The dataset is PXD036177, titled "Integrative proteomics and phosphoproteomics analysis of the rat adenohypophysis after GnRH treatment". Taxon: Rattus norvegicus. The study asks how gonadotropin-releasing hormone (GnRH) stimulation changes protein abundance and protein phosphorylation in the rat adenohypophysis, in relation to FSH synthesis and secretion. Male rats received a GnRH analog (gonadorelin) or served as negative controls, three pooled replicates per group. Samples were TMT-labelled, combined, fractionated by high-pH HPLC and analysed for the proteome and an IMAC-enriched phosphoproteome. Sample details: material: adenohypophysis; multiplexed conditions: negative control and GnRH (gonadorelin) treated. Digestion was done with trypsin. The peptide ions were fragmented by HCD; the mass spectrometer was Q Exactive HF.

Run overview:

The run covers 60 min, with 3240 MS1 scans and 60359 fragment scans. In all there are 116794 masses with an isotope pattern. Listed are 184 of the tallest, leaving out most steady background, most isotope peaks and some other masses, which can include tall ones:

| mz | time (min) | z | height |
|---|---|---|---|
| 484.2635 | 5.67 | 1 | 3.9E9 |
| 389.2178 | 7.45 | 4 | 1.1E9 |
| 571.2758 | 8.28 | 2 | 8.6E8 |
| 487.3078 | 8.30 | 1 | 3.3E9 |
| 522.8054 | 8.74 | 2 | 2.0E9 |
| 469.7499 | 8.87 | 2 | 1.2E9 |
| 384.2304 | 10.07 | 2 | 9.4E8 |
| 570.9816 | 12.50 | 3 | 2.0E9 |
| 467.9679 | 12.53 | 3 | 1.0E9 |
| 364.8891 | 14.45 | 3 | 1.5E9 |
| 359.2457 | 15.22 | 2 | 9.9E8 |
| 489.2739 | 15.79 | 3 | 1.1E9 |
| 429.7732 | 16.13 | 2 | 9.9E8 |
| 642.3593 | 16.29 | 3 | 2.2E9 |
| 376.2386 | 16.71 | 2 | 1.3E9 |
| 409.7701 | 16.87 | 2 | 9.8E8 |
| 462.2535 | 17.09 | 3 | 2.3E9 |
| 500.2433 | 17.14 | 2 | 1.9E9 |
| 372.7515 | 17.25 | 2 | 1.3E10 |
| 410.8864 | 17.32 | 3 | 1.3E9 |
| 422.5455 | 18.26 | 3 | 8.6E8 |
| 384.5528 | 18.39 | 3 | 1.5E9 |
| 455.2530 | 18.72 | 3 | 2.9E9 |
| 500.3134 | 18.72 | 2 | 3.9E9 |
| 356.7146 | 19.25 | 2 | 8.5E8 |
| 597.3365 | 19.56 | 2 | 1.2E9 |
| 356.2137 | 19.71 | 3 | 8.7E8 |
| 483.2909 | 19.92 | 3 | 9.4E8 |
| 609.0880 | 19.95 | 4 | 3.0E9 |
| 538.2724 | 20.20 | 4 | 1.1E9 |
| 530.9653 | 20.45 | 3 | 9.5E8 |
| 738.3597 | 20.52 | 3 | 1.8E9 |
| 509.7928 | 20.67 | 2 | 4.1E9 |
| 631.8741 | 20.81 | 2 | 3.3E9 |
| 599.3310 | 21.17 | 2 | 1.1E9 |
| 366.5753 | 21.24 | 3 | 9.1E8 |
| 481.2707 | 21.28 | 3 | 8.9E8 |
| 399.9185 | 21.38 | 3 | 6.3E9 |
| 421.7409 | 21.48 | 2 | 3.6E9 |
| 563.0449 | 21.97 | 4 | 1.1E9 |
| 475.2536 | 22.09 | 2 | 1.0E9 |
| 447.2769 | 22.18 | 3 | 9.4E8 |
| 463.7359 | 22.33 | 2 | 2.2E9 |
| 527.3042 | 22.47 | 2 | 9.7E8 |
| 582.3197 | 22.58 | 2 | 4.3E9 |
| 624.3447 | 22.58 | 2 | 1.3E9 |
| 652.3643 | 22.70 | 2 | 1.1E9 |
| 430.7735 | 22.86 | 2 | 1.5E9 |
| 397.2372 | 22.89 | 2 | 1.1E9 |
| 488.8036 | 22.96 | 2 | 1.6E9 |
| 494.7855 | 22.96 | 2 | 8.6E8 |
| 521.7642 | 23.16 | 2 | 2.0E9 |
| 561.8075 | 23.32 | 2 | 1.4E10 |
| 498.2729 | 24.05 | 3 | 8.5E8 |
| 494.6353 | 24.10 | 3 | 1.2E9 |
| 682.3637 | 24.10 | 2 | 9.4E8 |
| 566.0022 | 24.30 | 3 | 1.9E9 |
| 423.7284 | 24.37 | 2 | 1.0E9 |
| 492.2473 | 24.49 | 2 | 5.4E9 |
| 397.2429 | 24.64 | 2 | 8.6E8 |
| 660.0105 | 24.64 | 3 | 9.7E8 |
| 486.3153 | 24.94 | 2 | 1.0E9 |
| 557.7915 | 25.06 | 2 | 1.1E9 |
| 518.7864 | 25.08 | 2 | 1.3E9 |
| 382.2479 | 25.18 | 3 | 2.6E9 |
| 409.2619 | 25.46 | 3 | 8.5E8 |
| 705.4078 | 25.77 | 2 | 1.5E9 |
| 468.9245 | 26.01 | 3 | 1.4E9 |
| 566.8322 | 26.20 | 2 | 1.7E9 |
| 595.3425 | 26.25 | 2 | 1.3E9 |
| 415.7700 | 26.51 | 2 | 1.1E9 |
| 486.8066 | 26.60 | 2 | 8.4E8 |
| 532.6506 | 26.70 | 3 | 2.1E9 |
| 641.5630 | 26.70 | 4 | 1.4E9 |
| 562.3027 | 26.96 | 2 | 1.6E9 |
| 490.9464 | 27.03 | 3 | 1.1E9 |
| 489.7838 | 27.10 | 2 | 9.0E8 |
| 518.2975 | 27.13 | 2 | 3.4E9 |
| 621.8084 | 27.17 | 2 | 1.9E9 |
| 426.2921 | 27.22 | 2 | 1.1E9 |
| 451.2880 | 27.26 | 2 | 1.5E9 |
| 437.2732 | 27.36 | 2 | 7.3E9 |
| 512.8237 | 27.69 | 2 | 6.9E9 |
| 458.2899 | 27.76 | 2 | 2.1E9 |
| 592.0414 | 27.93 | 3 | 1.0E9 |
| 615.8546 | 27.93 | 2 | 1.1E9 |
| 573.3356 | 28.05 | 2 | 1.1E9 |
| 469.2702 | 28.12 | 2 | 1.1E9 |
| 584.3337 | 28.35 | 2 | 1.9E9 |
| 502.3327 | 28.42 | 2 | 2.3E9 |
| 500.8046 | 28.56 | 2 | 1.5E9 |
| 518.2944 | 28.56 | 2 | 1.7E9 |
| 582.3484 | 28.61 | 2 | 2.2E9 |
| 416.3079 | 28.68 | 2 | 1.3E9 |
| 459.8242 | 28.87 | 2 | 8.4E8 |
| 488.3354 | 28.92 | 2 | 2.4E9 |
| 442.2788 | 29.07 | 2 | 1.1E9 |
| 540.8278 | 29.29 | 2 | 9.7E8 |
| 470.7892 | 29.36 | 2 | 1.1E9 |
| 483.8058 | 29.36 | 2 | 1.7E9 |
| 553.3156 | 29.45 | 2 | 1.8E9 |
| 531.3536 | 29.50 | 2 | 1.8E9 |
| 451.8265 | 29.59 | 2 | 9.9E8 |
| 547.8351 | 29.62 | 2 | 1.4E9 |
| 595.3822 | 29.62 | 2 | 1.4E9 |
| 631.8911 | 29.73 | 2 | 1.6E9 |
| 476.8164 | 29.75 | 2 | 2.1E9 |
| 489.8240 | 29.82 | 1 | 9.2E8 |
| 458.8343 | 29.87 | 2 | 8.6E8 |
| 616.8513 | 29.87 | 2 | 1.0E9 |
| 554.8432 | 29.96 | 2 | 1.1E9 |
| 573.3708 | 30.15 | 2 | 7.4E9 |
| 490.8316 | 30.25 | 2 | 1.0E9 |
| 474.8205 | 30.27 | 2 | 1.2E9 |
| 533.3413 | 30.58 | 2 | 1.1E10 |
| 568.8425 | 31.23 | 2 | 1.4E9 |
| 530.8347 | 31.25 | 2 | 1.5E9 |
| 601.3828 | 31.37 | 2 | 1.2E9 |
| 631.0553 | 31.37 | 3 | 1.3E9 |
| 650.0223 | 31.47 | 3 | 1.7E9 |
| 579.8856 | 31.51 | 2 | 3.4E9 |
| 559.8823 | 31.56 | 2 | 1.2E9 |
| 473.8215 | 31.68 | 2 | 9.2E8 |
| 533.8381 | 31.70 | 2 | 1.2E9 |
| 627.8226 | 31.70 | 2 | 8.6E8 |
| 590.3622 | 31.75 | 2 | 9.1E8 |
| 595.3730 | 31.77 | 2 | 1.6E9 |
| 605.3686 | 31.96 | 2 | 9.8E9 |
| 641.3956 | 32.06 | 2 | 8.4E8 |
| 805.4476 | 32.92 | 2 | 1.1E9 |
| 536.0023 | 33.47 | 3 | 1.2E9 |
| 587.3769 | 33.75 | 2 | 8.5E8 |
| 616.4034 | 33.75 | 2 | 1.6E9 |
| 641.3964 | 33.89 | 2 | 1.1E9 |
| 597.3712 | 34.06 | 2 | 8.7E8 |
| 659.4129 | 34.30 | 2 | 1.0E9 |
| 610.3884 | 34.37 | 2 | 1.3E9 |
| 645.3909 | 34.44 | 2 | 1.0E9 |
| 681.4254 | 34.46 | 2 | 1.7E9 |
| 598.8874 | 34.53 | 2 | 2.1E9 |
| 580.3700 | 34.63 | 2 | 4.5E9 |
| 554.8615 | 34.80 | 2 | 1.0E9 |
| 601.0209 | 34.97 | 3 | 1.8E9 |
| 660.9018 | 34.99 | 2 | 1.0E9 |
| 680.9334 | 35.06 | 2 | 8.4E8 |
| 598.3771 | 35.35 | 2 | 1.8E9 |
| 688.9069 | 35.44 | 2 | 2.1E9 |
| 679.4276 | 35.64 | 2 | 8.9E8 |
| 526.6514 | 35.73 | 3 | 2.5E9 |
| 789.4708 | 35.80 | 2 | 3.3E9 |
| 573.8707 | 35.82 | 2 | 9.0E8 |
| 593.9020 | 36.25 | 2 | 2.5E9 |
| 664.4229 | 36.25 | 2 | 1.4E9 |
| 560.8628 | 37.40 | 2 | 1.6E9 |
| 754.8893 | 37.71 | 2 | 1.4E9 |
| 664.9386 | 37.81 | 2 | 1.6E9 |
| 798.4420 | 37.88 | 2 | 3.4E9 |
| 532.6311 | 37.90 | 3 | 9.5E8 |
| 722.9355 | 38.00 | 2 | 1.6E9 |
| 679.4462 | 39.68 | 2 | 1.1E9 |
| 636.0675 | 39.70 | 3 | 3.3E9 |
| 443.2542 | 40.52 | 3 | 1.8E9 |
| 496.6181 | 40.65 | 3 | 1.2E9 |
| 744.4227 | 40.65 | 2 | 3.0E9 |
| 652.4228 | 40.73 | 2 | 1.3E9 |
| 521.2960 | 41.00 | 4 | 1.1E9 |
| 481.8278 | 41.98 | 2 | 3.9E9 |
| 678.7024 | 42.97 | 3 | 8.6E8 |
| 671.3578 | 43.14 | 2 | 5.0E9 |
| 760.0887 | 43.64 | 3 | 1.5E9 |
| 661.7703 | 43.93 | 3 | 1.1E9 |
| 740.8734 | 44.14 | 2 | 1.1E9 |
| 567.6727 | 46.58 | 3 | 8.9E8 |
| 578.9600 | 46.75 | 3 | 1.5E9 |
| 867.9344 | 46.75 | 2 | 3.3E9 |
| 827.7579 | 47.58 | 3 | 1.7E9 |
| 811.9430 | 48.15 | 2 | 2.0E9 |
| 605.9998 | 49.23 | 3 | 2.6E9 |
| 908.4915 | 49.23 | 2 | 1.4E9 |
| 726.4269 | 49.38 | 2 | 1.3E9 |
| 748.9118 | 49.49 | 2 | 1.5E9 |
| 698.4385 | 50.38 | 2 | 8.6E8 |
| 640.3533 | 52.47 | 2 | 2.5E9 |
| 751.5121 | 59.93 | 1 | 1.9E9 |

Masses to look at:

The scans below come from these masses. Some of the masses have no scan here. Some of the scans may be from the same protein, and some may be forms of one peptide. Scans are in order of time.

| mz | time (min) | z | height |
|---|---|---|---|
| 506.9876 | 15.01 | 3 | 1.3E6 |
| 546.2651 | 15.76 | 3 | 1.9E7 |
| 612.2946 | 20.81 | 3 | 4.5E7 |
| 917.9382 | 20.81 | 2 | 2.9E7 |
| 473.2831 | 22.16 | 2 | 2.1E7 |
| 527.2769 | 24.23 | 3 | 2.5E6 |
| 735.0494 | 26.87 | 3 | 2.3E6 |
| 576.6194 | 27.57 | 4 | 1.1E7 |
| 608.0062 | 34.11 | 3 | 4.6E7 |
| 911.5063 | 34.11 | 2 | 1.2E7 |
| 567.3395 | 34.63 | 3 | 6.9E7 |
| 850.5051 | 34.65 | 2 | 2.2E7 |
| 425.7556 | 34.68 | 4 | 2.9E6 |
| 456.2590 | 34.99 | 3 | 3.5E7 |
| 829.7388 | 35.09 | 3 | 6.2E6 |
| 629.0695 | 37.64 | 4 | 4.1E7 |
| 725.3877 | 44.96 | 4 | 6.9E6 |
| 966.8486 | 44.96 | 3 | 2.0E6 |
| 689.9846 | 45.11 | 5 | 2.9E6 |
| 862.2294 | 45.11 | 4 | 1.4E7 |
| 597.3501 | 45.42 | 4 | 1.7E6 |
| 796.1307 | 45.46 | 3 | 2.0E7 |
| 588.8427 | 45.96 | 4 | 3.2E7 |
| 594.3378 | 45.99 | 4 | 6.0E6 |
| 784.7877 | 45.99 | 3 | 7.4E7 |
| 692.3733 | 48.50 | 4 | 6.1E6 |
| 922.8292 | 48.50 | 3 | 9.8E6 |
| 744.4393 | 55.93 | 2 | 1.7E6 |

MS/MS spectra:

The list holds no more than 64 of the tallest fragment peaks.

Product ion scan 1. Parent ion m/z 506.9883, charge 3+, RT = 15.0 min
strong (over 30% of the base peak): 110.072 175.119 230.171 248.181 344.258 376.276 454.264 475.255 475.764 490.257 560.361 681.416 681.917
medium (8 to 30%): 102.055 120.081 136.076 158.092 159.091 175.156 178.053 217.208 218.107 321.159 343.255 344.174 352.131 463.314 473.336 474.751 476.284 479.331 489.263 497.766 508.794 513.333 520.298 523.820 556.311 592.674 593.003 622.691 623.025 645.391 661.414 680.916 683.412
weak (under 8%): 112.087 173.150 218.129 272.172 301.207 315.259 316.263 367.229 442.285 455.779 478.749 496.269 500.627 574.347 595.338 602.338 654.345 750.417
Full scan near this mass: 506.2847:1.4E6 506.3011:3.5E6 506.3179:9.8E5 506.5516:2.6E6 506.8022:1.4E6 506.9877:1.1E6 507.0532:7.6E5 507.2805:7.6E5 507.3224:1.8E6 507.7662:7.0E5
What it could be:
1) [+229.1629]-AATESK[+229.1629]PK[+229.1629] [0.90]
Peaks accounted for:
230.17 tag ion
376.28 y1
473.34 y2
102.06 imm E
523.82 b6(2+)
301.21 b1
602.34 b4
574.35 y6(2+)

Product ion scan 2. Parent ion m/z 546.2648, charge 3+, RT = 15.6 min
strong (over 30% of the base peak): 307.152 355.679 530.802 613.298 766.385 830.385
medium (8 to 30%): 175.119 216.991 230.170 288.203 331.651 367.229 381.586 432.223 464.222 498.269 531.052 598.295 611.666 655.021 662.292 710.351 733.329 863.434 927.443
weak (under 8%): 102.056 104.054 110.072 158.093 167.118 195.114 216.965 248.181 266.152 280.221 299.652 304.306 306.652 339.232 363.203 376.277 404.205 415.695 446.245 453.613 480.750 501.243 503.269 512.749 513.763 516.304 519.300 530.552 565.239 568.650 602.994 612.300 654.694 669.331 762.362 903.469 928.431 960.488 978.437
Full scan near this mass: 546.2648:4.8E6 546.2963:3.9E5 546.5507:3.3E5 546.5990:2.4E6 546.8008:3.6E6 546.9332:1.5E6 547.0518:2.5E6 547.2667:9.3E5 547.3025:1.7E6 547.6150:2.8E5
What it could be:
1) [+229.1629]-HMDPPPAPM[+15.9949]QDR [0.99]
Peaks accounted for:
613.30 b3
307.15 b3(2+)
766.39 y7-CH4SO
355.68 b4(2+)
830.39 y7
175.12 y1
662.29 y5
710.35 b4
598.30 y5-CH4SO
367.23 b1
464.22 y8(2+)
230.17 tag ion
863.43 y8-CH4SO
498.27 b2
432.22 y8-CH4SO(2+)
331.65 y5(2+)
927.44 y8
733.33 y6
104.05 imm M
110.07 imm H
363.20 internal-PPPA
404.21 b5(2+)
195.11 internal-PP
669.33 y6-CH4SO
167.12 internal-PP-CO
960.49 y9-CH4SO
512.75 y9(2+)
158.09 y1-NH3
339.23 a1
299.65 y5-CH4SO(2+)
266.15 internal-PPA
415.70 y7(2+)
480.75 y9-CH4SO(2+)
565.24 y4
501.24 y4-CH4SO

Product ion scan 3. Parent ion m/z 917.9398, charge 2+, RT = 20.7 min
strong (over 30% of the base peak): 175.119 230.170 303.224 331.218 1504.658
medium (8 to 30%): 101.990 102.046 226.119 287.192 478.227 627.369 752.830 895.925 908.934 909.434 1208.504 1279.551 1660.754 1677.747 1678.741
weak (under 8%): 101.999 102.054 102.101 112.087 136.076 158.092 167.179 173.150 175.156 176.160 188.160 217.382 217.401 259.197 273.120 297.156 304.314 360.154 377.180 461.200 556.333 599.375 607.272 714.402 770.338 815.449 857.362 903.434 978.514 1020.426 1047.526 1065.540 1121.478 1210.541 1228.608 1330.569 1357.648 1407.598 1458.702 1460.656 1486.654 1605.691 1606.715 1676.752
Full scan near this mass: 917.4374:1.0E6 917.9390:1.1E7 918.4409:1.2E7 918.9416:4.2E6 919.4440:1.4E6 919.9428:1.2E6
What it could be:
1) [+229.1629]-TPQASTYSYETSDR [0.99]
Peaks accounted for:
331.22 b1
1504.66 y13
175.12 y1
230.17 tag ion
303.22 a1
909.43 precursor-NH3(2+)
908.93 precursor-H2O(2+)
478.23 y4
1660.75 b13
1279.55 y11
752.83 y13(2+)
1208.50 y10
226.12 internal-PQ
627.37 b4
556.33 b3
857.36 y7
1357.65 b10
1121.48 y9
978.51 b7
136.08 imm Y
815.45 b6
1065.54 b8
297.16 internal-PQA
714.40 b5
1020.43 y8
360.15 y3-NH3
461.20 y4-NH3
1228.61 b9
1407.60 y12
599.38 a4
1486.65 y13-H2O
102.05 imm E
158.09 y1-NH3
112.09 imm R-NH3
1047.53 b8-H2O
377.18 y3
770.34 y6
273.12 y2-NH3
607.27 y5
1458.70 b11

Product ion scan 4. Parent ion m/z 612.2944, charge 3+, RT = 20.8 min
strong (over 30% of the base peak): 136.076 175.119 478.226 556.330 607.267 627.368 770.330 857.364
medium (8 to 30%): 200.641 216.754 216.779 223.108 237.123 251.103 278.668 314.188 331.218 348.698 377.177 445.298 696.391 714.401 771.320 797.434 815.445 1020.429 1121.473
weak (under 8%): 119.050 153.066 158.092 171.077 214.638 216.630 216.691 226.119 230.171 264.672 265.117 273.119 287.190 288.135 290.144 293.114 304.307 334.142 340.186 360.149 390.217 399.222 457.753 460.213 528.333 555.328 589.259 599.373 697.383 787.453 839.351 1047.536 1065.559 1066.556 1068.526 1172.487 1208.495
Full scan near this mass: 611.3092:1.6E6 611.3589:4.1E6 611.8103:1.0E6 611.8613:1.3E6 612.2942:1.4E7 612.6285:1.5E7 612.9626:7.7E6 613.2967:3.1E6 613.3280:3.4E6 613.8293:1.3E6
The same neutral mass as scan 3, at another charge and at about the same time. Recurring here: that scan's y3, y4, y5, y6, y7, y8, y9 and y10.
What it could be:
1) [+229.1629]-TPQASTYSYETSDR [0.99]
Peaks accounted for:
136.08 imm Y
857.36 y7
556.33 b3
627.37 b4
770.33 y6
478.23 y4
175.12 y1
607.27 y5
797.43 b6-H2O
331.22 b1
1020.43 y8
815.45 b6
714.40 b5
223.11 internal-YS-CO
696.39 b5-H2O
1121.47 y9
237.12 internal-TY-CO
377.18 y3
251.10 internal-YS
599.37 a4
1047.54 b8-H2O
589.26 y5-H2O
230.17 tag ion
528.33 a3
1208.50 y10
839.35 y7-H2O
265.12 internal-TY
226.12 internal-PQ
158.09 y1-NH3
787.45 a6
293.11 internal-YE
273.12 y2-NH3
360.15 y3-NH3
290.14 y2
460.21 y4-H2O

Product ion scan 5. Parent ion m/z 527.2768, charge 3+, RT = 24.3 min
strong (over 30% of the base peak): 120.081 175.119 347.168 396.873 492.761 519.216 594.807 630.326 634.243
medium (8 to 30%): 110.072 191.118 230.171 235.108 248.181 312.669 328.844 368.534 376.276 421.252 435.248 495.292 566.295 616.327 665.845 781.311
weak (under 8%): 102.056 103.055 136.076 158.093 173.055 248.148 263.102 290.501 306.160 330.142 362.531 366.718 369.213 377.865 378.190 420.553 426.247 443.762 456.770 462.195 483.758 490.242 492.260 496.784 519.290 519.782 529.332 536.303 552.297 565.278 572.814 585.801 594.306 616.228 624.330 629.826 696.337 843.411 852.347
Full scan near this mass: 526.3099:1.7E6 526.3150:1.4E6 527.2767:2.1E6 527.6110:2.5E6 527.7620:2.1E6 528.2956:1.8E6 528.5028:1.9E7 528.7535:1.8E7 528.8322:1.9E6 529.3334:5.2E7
What it could be:
1) [+229.1629]-QHELFC[+57.0215]C[+57.0215]K[+229.1629] [0.99]
Peaks accounted for:
120.08 imm F
110.07 imm H
312.67 b3(2+)
230.17 tag ion
376.28 y1
495.29 b2
536.30 y2
696.34 y3
369.21 b4(2+)
624.33 b3
102.06 imm E
843.41 y4
248.15 b2(2+)

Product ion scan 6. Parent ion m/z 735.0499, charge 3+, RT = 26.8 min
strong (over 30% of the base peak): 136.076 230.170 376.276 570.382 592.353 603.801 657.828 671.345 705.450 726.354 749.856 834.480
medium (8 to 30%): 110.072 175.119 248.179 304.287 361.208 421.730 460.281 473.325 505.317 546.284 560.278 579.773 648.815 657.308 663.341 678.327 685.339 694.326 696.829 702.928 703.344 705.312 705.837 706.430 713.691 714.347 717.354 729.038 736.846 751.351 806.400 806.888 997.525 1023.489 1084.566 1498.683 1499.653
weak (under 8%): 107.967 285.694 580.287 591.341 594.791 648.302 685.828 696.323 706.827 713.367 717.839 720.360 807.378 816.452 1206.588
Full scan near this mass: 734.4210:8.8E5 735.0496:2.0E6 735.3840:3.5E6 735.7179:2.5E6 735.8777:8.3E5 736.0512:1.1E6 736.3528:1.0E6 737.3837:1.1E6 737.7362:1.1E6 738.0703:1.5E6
What it could be:
1) [+229.1629]-RTPEEGGYSYEISEK[+229.1629] [0.99]
Peaks accounted for:
592.35 y3
749.86 b11(2+)
376.28 y1
230.17 tag ion
603.80 b9(2+)
136.08 imm Y
834.48 y5
505.32 y2
806.40 b12(2+)
685.34 b10(2+)
560.28 b8(2+)
421.73 b5(2+)
729.04 precursor-H2O(3+)
997.53 y6
1498.68 b11
1084.57 y7
736.85 y11-H2O(2+)
1206.59 b9
816.45 y5-H2O
594.79 b9-H2O(2+)

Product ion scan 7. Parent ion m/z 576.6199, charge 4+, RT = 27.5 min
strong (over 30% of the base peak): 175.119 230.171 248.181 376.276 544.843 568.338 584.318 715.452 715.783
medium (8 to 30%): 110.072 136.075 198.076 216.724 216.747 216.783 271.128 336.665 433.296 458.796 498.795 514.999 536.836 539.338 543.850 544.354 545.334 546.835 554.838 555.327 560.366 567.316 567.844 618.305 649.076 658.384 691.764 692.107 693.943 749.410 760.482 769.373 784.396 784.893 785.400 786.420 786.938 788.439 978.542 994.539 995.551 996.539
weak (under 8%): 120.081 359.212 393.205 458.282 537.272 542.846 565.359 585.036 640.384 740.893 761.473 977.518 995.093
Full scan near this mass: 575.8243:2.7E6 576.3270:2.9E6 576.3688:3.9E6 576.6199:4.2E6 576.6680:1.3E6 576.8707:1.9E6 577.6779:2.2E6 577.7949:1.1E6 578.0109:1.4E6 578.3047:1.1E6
What it could be:
1) [+229.1629]-ESLK[+229.1629]PATK[+229.1629]PLSSK[+229.1629] isolated at M+1 [0.50]
Peaks accounted for:
230.17 tag ion
376.28 y1
693.94 y9(2+)
760.48 y5
458.80 b4(2+)
515.00 b8(3+)
359.21 b1
542.85 b6(2+)
585.04 b10(3+)

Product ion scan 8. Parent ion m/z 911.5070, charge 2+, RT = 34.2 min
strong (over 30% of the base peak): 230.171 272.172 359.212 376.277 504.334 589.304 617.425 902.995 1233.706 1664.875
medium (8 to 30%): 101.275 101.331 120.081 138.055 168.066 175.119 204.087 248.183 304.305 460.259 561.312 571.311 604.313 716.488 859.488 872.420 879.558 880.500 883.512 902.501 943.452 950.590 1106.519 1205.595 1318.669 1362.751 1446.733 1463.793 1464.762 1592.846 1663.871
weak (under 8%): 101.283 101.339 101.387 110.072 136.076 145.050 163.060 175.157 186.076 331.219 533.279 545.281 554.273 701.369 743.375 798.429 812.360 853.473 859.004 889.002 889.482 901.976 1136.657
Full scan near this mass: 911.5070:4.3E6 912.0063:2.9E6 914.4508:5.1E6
What it could be:
1) [+229.1629]-ETEPGEAYVIQK[+229.1629] [0.99]
Peaks accounted for:
589.30 b3
1233.71 y9
230.17 tag ion
376.28 y1
504.33 y2
617.43 y3
359.21 b1
903.00 precursor-NH3(2+)
902.50 precursor-H2O(2+)
1205.60 b9
561.31 a3
460.26 b2
872.42 b6
1463.79 y11
950.59 y6
716.49 y4
943.45 b7
1106.52 b8
1318.67 b10
879.56 y5
1446.73 b11
1362.75 y10
331.22 a1
136.08 imm Y
1136.66 y8
743.38 b5

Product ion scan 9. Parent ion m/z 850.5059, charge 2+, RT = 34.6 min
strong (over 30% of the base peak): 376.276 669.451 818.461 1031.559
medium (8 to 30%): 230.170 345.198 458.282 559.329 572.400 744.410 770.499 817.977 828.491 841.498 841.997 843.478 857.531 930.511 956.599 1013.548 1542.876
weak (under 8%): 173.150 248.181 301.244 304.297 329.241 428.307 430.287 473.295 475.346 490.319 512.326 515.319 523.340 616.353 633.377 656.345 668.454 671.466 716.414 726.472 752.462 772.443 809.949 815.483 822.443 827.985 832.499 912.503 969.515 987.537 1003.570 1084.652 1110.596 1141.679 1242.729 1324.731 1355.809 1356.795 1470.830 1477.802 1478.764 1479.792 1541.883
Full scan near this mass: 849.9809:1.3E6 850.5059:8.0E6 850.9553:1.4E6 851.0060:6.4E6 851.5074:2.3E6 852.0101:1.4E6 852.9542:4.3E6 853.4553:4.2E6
What it could be:
1) [+229.1629]-DLTGQVSTPPVK[+229.1629] [0.99]
Peaks accounted for:
669.45 y4
376.28 y1
1031.56 b8
744.41 b5
230.17 tag ion
843.48 b6
345.20 b1
857.53 y6
842.00 precursor-NH3(2+)
1013.55 b8-H2O
930.51 b7
559.33 b3
458.28 b2
841.50 precursor-H2O(2+)
770.50 y5
572.40 y3
956.60 y7
616.35 b4
1141.68 y9
716.41 a5
1242.73 y10
815.48 a6
1324.73 b11
1003.57 a8
430.29 a2
912.50 b7-H2O
1355.81 y11
1110.60 b9-H2O
1084.65 y8
475.35 y2

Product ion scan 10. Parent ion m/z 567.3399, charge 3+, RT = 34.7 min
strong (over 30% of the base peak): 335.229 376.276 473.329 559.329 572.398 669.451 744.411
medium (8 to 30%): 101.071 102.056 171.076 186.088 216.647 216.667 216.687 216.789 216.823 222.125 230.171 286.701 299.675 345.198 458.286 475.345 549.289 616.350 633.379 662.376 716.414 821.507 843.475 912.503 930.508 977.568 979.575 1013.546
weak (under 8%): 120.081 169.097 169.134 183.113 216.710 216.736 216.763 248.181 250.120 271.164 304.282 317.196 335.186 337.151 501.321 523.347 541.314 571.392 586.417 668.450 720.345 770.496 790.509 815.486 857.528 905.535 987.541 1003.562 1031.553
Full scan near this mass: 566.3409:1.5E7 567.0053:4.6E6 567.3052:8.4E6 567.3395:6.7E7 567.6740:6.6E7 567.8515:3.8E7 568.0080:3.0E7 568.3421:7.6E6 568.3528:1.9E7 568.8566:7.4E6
Same neutral mass as scan 9, at another charge and at about the same time. The peaks in common include that scan's b7, b8, y1, y2, y3, y4, y5 and y6.
What it could be:
1) [+229.1629]-DLTGQVSTPPVK[+229.1629] [0.99]
Peaks accounted for:
572.40 y3
669.45 y4
744.41 b5
335.23 y4(2+)
376.28 y1
559.33 b3
230.17 tag ion
616.35 b4
286.70 y3(2+)
475.35 y2
843.48 b6
912.50 b7-H2O
458.29 b2
345.20 b1
930.51 b7
716.41 a5
186.09 internal-GQ
1013.55 b8-H2O
101.07 imm Q
1031.55 b8
770.50 y5
1003.56 a8
541.31 b3-H2O
815.49 a6
857.53 y6

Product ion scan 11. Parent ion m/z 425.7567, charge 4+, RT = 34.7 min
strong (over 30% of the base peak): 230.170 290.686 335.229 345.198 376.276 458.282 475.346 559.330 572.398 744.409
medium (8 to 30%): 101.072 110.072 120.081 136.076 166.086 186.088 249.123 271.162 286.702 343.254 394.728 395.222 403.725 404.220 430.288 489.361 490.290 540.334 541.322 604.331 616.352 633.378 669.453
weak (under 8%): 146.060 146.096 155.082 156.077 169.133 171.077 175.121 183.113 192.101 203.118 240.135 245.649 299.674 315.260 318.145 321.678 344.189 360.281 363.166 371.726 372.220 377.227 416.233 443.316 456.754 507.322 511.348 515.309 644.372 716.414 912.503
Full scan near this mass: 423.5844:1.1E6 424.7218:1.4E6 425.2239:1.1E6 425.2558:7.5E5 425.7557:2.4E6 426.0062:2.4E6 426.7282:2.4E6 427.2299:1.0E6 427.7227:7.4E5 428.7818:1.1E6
The same neutral mass as scan 10, in a different charge state and at about the same time. Shared peaks include that scan's b4, b5, y1, y2, y3, y3(2+), y4 and y4(2+).
What it could be:
1) [+229.1629]-DLTGQVSTPPVK[+229.1629] [0.99]
Peaks accounted for:
376.28 y1
572.40 y3
335.23 y4(2+)
744.41 b5
458.28 b2
559.33 b3
345.20 b1
475.35 y2
230.17 tag ion
669.45 y4
286.70 y3(2+)
186.09 internal-GQ
616.35 b4
541.32 b3-H2O
430.29 a2
101.07 imm Q
912.50 b7-H2O
716.41 a5

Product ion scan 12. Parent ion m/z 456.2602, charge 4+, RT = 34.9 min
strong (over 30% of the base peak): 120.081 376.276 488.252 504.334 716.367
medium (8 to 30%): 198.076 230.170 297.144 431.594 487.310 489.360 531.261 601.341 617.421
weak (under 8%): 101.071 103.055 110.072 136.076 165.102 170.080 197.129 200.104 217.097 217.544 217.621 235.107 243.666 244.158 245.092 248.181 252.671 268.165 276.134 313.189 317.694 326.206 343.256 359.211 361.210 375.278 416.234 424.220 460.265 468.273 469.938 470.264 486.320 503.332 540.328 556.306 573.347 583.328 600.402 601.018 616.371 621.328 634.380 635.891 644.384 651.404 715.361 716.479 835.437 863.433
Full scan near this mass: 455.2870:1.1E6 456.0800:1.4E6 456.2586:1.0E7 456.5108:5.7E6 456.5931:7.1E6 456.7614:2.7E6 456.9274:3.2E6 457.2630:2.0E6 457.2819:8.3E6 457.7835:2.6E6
Same neutral mass as scan 8, in a different charge state. Shared peaks include that scan's b1, b2, y1, y2, y3 and y4.
What it could be:
1) [+229.1629]-ETEPGEAYVIQK[+229.1629] [0.90]
Peaks accounted for:
376.28 y1
504.33 y2
487.31 y2-NH3
230.17 tag ion
617.42 y3
101.07 imm Q
359.21 b1
244.16 y2-NH3(2+)
540.33 y7(2+)
486.32 y2-H2O
460.27 b2
600.40 y3-NH3
716.48 y4
252.67 y2(2+)
136.08 imm Y
Probably co-isolated: [+229.1629]-EELDFQK[+229.1629], charge 3, m/z 456.26; its peaks: b2 488.25, b3 601.34, y3 651.40, b4 716.37, b5 863.43

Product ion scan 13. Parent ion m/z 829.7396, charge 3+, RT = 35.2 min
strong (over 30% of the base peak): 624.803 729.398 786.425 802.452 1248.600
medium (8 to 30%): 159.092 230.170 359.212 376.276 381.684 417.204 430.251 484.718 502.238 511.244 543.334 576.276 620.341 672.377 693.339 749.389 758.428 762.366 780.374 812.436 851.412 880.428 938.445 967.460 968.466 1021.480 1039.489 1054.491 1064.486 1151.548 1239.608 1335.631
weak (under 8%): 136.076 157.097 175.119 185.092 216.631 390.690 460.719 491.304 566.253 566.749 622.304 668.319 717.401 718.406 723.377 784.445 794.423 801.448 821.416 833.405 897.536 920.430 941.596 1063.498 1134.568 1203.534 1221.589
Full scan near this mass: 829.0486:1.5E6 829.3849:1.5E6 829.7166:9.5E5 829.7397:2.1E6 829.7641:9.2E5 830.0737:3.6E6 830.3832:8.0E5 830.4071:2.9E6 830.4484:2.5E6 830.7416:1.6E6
What it could be:
1) [+229.1629]-DYNASASTISPPSSMEEDK[+229.1629] [0.99]
Peaks accounted for:
624.80 y9(2+)
1248.60 y9
1151.55 y8
376.28 y1
1021.48 b8-H2O
1239.61 b10
1335.63 y10
851.41 b6
230.17 tag ion
1039.49 b8
780.37 b5
693.34 b4
749.39 y4
620.34 y3
938.45 b7
576.28 y8(2+)
880.43 y5
1054.49 y7
762.37 b5-H2O
967.46 y6
1221.59 b10-H2O
157.10 internal-SP-CO
1134.57 b9-H2O
920.43 b7-H2O
491.30 y2
622.30 b3
136.08 imm Y
668.32 y10(2+)
1063.50 y18-NH3(2+)
185.09 internal-SP
833.41 b6-H2O

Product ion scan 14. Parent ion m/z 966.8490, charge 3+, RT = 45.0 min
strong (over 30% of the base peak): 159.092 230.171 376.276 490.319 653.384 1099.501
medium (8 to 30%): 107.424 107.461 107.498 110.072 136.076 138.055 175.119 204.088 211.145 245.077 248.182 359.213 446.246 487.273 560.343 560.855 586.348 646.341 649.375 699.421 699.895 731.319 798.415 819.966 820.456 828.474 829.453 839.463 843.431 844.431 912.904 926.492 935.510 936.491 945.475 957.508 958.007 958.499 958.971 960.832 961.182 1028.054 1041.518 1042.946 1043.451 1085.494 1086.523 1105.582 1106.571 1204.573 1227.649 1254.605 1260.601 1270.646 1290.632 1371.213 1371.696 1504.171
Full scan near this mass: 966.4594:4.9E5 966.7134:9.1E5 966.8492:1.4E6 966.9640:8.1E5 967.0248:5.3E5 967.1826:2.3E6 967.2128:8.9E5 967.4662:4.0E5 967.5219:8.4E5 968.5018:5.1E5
What it could be:
1) [+229.1629]-ESPVSDLTSDLYQDK[+229.1629]QEEK[+229.1629] [0.90]
Peaks accounted for:
230.17 tag ion
376.28 y1
560.34 y5(2+)
359.21 b1
819.97 y9(2+)
844.43 b6
960.83 precursor-H2O(3+)
446.25 b2
136.08 imm Y
1028.05 y13(2+)
957.51 b7

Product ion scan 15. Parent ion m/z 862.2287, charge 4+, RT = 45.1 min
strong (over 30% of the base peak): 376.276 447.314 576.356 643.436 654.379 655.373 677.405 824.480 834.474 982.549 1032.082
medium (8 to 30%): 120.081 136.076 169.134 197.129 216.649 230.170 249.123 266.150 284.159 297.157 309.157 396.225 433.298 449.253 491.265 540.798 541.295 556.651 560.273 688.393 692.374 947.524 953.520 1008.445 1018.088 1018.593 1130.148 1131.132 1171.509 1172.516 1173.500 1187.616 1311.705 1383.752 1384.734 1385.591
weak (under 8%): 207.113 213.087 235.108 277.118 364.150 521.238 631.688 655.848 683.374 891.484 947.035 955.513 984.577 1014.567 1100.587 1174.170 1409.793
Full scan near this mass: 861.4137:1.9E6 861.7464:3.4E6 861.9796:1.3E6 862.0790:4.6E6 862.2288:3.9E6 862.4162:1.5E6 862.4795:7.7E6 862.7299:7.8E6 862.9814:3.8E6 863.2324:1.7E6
What it could be:
1) [+229.1629]-SSHLPTEVTEK[+229.1629]PQAVPVSFEFTEAK[+229.1629] [0.99]
Peaks accounted for:
1032.08 b15(2+)
447.31 y2
677.41 y4
834.47 b11(2+)
376.28 y1
576.36 y3
654.38 b4
824.48 y5
982.55 b14(2+)
655.37 b14(3+)
541.30 b3
120.08 imm F
688.39 b15(3+)
1383.75 y10
230.17 tag ion
560.27 internal-PVSFE
953.52 y6
449.25 internal-HLPT
491.27 b7(2+)
556.65 b11(3+)
396.23 internal-PQAV
1187.62 y8
540.80 b8(2+)
1130.15 b17(2+)
284.16 internal-PVS
169.13 internal-VP-CO
1311.71 b20(2+)
297.16 internal-PQA
197.13 internal-VP
266.15 internal-PVS-H2O
249.12 internal-FT
692.37 y10(2+)
947.04 b13(2+)
1100.59 y7
631.69 b13(3+)
277.12 internal-FE
207.11 internal-SF-CO
364.15 internal-SFE
655.85 b10(2+)
683.37 y10-H2O(2+)
235.11 internal-SF

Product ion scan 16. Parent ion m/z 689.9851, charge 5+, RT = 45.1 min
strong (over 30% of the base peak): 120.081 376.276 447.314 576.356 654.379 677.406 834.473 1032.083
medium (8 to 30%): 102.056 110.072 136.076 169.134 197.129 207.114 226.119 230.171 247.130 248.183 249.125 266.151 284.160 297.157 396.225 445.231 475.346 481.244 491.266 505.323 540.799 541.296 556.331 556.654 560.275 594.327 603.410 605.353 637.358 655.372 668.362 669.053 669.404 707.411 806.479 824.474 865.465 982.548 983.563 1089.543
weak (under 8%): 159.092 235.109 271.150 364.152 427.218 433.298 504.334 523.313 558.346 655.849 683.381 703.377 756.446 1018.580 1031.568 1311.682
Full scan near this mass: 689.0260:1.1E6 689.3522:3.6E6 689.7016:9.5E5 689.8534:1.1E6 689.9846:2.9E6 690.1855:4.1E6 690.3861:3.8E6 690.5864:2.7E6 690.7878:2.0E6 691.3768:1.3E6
Same neutral mass as scan 15, in a different charge state and at about the same time. Recurring here: scan 15's b14(2+), b14(3+), b15(2+), y1, y2, y3, y4 and y5.
What it could be:
1) [+229.1629]-SSHLPTEVTEK[+229.1629]PQAVPVSFEFTEAK[+229.1629] [0.99]
Peaks accounted for:
120.08 imm F
447.31 y2
376.28 y1
1032.08 b15(2+)
834.47 b11(2+)
576.36 y3
654.38 b4
677.41 y4
655.37 b14(3+)
230.17 tag ion
541.30 b3
266.15 internal-PVS-H2O
102.06 imm E
824.47 y5
982.55 b14(2+)
556.65 b11(3+)
284.16 internal-PVS
169.13 internal-VP-CO
540.80 b8(2+)
396.23 internal-PQAV
560.28 internal-PVSFE
110.07 imm H
197.13 internal-VP
491.27 b7(2+)
249.13 internal-FT
297.16 internal-PQA
207.11 internal-SF-CO
226.12 internal-PQ
235.11 internal-SF
558.35 y3-H2O
655.85 b10(2+)
364.15 internal-SFE
427.22 internal-PTEV
271.15 b3(2+)

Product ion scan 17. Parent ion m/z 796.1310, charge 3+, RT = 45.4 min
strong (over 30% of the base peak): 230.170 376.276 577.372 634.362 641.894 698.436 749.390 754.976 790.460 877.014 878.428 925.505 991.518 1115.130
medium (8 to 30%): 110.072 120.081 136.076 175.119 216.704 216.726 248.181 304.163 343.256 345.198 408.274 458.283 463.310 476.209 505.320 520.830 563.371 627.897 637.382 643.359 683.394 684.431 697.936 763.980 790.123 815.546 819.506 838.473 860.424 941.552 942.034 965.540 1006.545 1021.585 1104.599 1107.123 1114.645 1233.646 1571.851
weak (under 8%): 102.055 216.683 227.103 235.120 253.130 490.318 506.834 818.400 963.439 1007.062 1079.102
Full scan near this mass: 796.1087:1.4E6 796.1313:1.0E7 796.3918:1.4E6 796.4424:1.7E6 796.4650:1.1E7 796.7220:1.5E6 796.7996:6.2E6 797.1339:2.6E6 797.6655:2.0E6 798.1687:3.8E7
What it could be:
1) [+229.1629]-DIK[+229.1629]PQLELIEDEEK[+229.1629] [0.99]
Peaks accounted for:
698.44 b8(2+)
641.89 b7(2+)
878.43 y5
230.17 tag ion
790.46 precursor-NH3(3+)
754.98 b9(2+)
376.28 y1
634.36 y3
749.39 y4
991.52 y6
877.01 b11(2+)
577.37 b6(2+)
408.27 b3(2+)
505.32 y2
1104.60 y7
790.12 precursor-H2O(3+)
520.83 b5(2+)
819.51 b10(2+)
345.20 b1
1571.85 y11
1233.65 y8
815.55 b3
860.42 y5-H2O
458.28 b2
102.06 imm E

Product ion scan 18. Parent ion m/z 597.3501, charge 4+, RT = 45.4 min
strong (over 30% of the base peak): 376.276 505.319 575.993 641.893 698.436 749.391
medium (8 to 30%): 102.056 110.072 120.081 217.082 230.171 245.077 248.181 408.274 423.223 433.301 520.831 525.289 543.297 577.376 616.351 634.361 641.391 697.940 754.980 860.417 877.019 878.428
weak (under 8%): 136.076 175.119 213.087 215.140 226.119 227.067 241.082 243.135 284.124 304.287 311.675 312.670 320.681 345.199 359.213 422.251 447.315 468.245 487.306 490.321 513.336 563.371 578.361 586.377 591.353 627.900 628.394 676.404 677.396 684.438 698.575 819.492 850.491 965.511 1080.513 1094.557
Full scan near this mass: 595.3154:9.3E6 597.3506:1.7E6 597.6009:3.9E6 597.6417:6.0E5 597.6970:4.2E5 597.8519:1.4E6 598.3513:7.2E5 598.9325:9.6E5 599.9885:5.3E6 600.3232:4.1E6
The same neutral mass as scan 17, at another charge and at about the same time. Recurring here: scan 17's b9(2+), b10(2+), b11(2+), y1, y2, y3, y4 and y5.
What it could be:
1) [+229.1629]-DIK[+229.1629]PQLELIEDEEK[+229.1629] [0.99]
Peaks accounted for:
641.89 b7(2+)
698.44 b8(2+)
376.28 y1
505.32 y2
749.39 y4
408.27 b3(2+)
230.17 tag ion
102.06 imm E
878.43 y5
520.83 b5(2+)
634.36 y3
577.38 b6(2+)
754.98 b9(2+)
245.08 internal-ED
860.42 y5-H2O
877.02 b11(2+)
616.35 y3-H2O
217.08 internal-ED-CO
819.49 b10(2+)
243.14 internal-LE
227.07 internal-ED-H2O
487.31 y2-H2O
345.20 b1
226.12 internal-PQ
215.14 internal-LE-CO
468.25 internal-PQLE

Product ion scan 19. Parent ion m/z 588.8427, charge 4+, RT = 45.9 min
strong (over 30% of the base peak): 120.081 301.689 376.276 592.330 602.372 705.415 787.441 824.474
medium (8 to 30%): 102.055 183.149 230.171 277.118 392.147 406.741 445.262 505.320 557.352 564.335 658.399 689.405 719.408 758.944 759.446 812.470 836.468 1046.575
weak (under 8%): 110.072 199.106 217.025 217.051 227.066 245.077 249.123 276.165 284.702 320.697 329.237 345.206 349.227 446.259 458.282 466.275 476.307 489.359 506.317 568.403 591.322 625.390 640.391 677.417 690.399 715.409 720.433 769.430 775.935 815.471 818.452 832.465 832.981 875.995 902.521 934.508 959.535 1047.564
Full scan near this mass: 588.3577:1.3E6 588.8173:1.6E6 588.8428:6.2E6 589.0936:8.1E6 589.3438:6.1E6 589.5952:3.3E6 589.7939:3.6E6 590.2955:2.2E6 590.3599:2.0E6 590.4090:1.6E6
What it could be:
1) [+229.1629]-SAGFIPIK[+229.1629]EDFSPEK[+229.1629] [0.99]
Peaks accounted for:
592.33 b4
120.08 imm F
602.37 y3
376.28 y1
824.47 y10(2+)
301.69 y3(2+)
705.42 b5
445.26 b3
230.17 tag ion
564.34 a4
759.45 b10(2+) 13C
505.32 y2
758.94 b10(2+)
812.47 internal-PIK[+229.1629]ED
689.41 y4
102.06 imm E
392.15 internal-EDF
719.41 y8(2+)
836.47 y5
677.42 a5
815.47 y10-H2O(2+)
876.00 b12(2+)
568.40 internal-PIK[+229.1629]
245.08 internal-ED
345.21 y4(2+)
227.07 internal-ED-H2O

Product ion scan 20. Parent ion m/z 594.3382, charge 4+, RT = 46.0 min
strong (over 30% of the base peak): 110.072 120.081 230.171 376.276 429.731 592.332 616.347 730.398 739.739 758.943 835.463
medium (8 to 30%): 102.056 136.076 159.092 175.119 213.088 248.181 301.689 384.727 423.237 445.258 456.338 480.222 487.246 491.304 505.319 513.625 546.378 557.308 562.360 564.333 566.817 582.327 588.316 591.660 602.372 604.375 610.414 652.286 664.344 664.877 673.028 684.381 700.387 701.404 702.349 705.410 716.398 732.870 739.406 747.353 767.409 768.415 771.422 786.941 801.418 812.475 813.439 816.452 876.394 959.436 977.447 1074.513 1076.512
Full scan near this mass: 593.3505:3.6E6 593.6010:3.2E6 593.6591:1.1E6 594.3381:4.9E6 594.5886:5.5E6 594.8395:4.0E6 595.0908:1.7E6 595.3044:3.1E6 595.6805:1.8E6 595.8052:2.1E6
What it could be: unassigned

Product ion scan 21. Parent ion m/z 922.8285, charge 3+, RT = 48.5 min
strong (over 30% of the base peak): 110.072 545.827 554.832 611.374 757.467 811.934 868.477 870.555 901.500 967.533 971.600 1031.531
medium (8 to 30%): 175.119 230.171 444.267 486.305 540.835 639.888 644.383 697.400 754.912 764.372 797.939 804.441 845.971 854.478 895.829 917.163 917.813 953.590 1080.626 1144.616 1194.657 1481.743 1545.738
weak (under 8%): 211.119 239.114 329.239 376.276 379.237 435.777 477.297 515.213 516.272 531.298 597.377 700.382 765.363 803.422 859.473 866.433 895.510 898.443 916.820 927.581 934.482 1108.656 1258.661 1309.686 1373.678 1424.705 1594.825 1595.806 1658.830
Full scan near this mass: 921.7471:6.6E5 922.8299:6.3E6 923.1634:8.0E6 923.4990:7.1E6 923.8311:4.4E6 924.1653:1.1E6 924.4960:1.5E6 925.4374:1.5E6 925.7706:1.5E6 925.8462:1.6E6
What it could be:
1) [+229.1629]-VDSILLTHIGDDNLPGINSM[+15.9949]LQR [0.99]
Peaks accounted for:
110.07 imm H
1031.53 y9
967.53 y9-CH4SO
811.93 b13(2+)
868.48 b14(2+)
554.83 b8(2+)
971.60 b7
757.47 b5
901.50 precursor-CH4SO(3+)
545.83 b8-H2O(2+)
870.56 b6
611.37 b9(2+)
953.59 b7-H2O
754.91 b12(2+)
1481.74 y14-CH4SO
1545.74 y14
697.40 b11(2+)
644.38 b4
444.27 b2
917.16 precursor-H2O(3+) 13C
230.17 tag ion
175.12 y1
639.89 b10(2+)
764.37 y6
1194.66 y11-CH4SO
1144.62 y10
1258.66 y11
898.44 y16(2+)
1594.83 y15-CH4SO
934.48 y8
516.27 y9(2+)
1108.66 b8
859.47 b14-H2O(2+)
1373.68 y12
1658.83 y15
803.42 b13-NH3(2+)
1309.69 y12-CH4SO
531.30 b3
916.82 precursor-H2O(3+)
211.12 internal-TH-CO
329.24 b1
239.11 internal-TH

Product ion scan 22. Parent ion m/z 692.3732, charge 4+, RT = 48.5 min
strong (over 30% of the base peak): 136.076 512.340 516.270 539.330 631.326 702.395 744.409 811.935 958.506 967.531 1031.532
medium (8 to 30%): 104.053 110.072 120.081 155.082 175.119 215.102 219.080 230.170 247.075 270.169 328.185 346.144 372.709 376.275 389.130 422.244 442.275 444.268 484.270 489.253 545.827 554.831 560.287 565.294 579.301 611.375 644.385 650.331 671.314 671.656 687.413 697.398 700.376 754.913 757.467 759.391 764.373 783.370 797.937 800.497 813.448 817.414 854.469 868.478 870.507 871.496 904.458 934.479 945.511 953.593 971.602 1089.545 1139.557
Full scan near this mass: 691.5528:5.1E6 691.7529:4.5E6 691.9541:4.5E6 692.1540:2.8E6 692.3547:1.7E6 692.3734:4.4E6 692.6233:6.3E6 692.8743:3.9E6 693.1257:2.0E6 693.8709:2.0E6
Same neutral mass as scan 21, in a different charge state and at about the same time. Recurring here: scan 21's b12(2+), b13(2+), b14(2+), y1, y6, y8, y9 and y9(2+).
What it could be:
1) [+229.1629]-VDSILLTHIGDDNLPGINSM[+15.9949]LQR [0.99]
Peaks accounted for:
811.94 b13(2+)
516.27 y9(2+)
967.53 y9-CH4SO
1031.53 y9
754.91 b12(2+)
764.37 y6
868.48 b14(2+)
230.17 tag ion
110.07 imm H
104.05 imm M
700.38 y6-CH4SO
934.48 y8
554.83 b8(2+)
971.60 b7
611.38 b9(2+)
175.12 y1
757.47 b5
644.39 b4
650.33 y5
484.27 y9-CH4SO(2+)
697.40 b11(2+)
945.51 b16(2+)
545.83 b8-H2O(2+)
953.59 b7-H2O
444.27 b2
Probably co-isolated: [+229.1629]-SGDAAIVDMVPGK[+229.1629]PMC[+57.0215]VESFSDYPPLGR, charge 5, m/z 691.55; its peaks: y4 442.28, b3 489.25, y5 539.33, b4 560.29, b5 631.33, y6 702.40, b6 744.41, y8 904.46, b8 958.51, b9 1089.55

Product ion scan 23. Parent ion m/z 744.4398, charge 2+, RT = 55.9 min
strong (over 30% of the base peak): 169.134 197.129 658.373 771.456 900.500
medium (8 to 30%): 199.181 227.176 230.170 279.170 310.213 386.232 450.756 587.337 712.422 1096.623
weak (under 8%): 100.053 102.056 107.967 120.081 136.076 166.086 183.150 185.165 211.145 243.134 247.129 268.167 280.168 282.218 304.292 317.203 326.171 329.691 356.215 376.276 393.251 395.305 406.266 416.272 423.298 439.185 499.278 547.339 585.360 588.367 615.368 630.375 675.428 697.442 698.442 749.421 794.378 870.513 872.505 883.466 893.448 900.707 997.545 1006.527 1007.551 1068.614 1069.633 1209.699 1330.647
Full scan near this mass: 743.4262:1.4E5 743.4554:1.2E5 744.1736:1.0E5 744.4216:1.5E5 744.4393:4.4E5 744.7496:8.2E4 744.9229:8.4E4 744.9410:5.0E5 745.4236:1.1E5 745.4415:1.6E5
What it could be:
1) [+229.1629]-SVGNAIEPVILF [0.99]
Peaks accounted for:
900.50 b7
197.13 internal-PV
658.37 b5
771.46 b6
169.13 internal-PV-CO
1096.62 b9
310.21 internal-PVI
279.17 y2
230.17 tag ion
199.18 internal-IL-CO
227.18 internal-IL
587.34 b4
120.08 imm F
997.55 b8
166.09 y1
102.06 imm E
1209.70 b10
423.30 internal-PVIL
872.51 a7
243.13 internal-IE
588.37 y5
317.20 b1
630.38 a5
326.17 internal-EPV
416.27 b2
883.47 b7-NH3

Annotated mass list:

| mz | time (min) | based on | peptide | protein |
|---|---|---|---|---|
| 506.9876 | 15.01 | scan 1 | [+229.1629]-AATESK[+229.1629]PK[+229.1629] | Map1b |
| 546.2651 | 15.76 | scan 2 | [+229.1629]-HMDPPPAPM[+15.9949]QDR | Map1b |
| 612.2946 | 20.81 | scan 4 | [+229.1629]-TPQASTYSYETSDR | Map1b |
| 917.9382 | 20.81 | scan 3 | [+229.1629]-TPQASTYSYETSDR | Map1b |
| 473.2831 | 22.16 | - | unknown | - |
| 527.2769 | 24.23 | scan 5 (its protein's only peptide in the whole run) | [+229.1629]-QHELFC[+57.0215]C[+57.0215]K[+229.1629] | Zfp598 (rests on one peptide) |
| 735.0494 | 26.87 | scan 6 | [+229.1629]-RTPEEGGYSYEISEK[+229.1629] | Map1b |
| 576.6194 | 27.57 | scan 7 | [+229.1629]-ESLK[+229.1629]PATK[+229.1629]PLSSK[+229.1629] isolated at M+1 (uncertain) | Map1b, if the peptide is right |
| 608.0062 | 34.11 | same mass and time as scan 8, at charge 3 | [+229.1629]-ETEPGEAYVIQK[+229.1629] | Map1b |
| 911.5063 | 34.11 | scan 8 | [+229.1629]-ETEPGEAYVIQK[+229.1629] | Map1b |
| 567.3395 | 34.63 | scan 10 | [+229.1629]-DLTGQVSTPPVK[+229.1629] | Map1b |
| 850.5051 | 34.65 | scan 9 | [+229.1629]-DLTGQVSTPPVK[+229.1629] | Map1b |
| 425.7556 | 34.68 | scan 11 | [+229.1629]-DLTGQVSTPPVK[+229.1629] | Map1b |
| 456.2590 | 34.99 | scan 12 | [+229.1629]-ETEPGEAYVIQK[+229.1629] | Map1b |
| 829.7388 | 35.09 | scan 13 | [+229.1629]-DYNASASTISPPSSMEEDK[+229.1629] | Map1b |
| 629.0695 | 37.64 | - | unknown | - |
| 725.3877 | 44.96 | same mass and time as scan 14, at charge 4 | [+229.1629]-ESPVSDLTSDLYQDK[+229.1629]QEEK[+229.1629] | Map1b |
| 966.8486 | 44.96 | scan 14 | [+229.1629]-ESPVSDLTSDLYQDK[+229.1629]QEEK[+229.1629] | Map1b |
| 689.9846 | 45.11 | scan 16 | [+229.1629]-SSHLPTEVTEK[+229.1629]PQAVPVSFEFTEAK[+229.1629] | Map1b |
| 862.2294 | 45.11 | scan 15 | [+229.1629]-SSHLPTEVTEK[+229.1629]PQAVPVSFEFTEAK[+229.1629] | Map1b |
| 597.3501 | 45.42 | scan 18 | [+229.1629]-DIK[+229.1629]PQLELIEDEEK[+229.1629] | Map1b |
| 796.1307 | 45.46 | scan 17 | [+229.1629]-DIK[+229.1629]PQLELIEDEEK[+229.1629] | Map1b |
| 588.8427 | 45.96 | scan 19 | [+229.1629]-SAGFIPIK[+229.1629]EDFSPEK[+229.1629] | Map1b |
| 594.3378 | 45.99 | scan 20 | unknown | - |
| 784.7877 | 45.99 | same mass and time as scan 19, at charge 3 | [+229.1629]-SAGFIPIK[+229.1629]EDFSPEK[+229.1629] | Map1b |
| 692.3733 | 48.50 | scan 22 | [+229.1629]-VDSILLTHIGDDNLPGINSM[+15.9949]LQR | Map1b |
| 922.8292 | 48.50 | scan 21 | [+229.1629]-VDSILLTHIGDDNLPGINSM[+15.9949]LQR | Map1b |
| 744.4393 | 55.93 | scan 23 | [+229.1629]-SVGNAIEPVILF | Map1b |

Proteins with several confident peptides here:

- Scans 1, 2, 3, 4, 6, 8, 9, 10, 11, 12, 13, 14, 15, 16, 17, 18, 19, 21, 22 and 23: 13 peptides of Microtubule-associated protein 1B (Map1b, P15205). These scans cover residues 304-326, 401-412, 520-531, 624-631, 846-859, 862-873, 1192-1210, 1338-1362, 1435-1468, 1941-1955, 2044-2057 and 2190-2201 of its 2461 residues. Scan 7 may belong here too.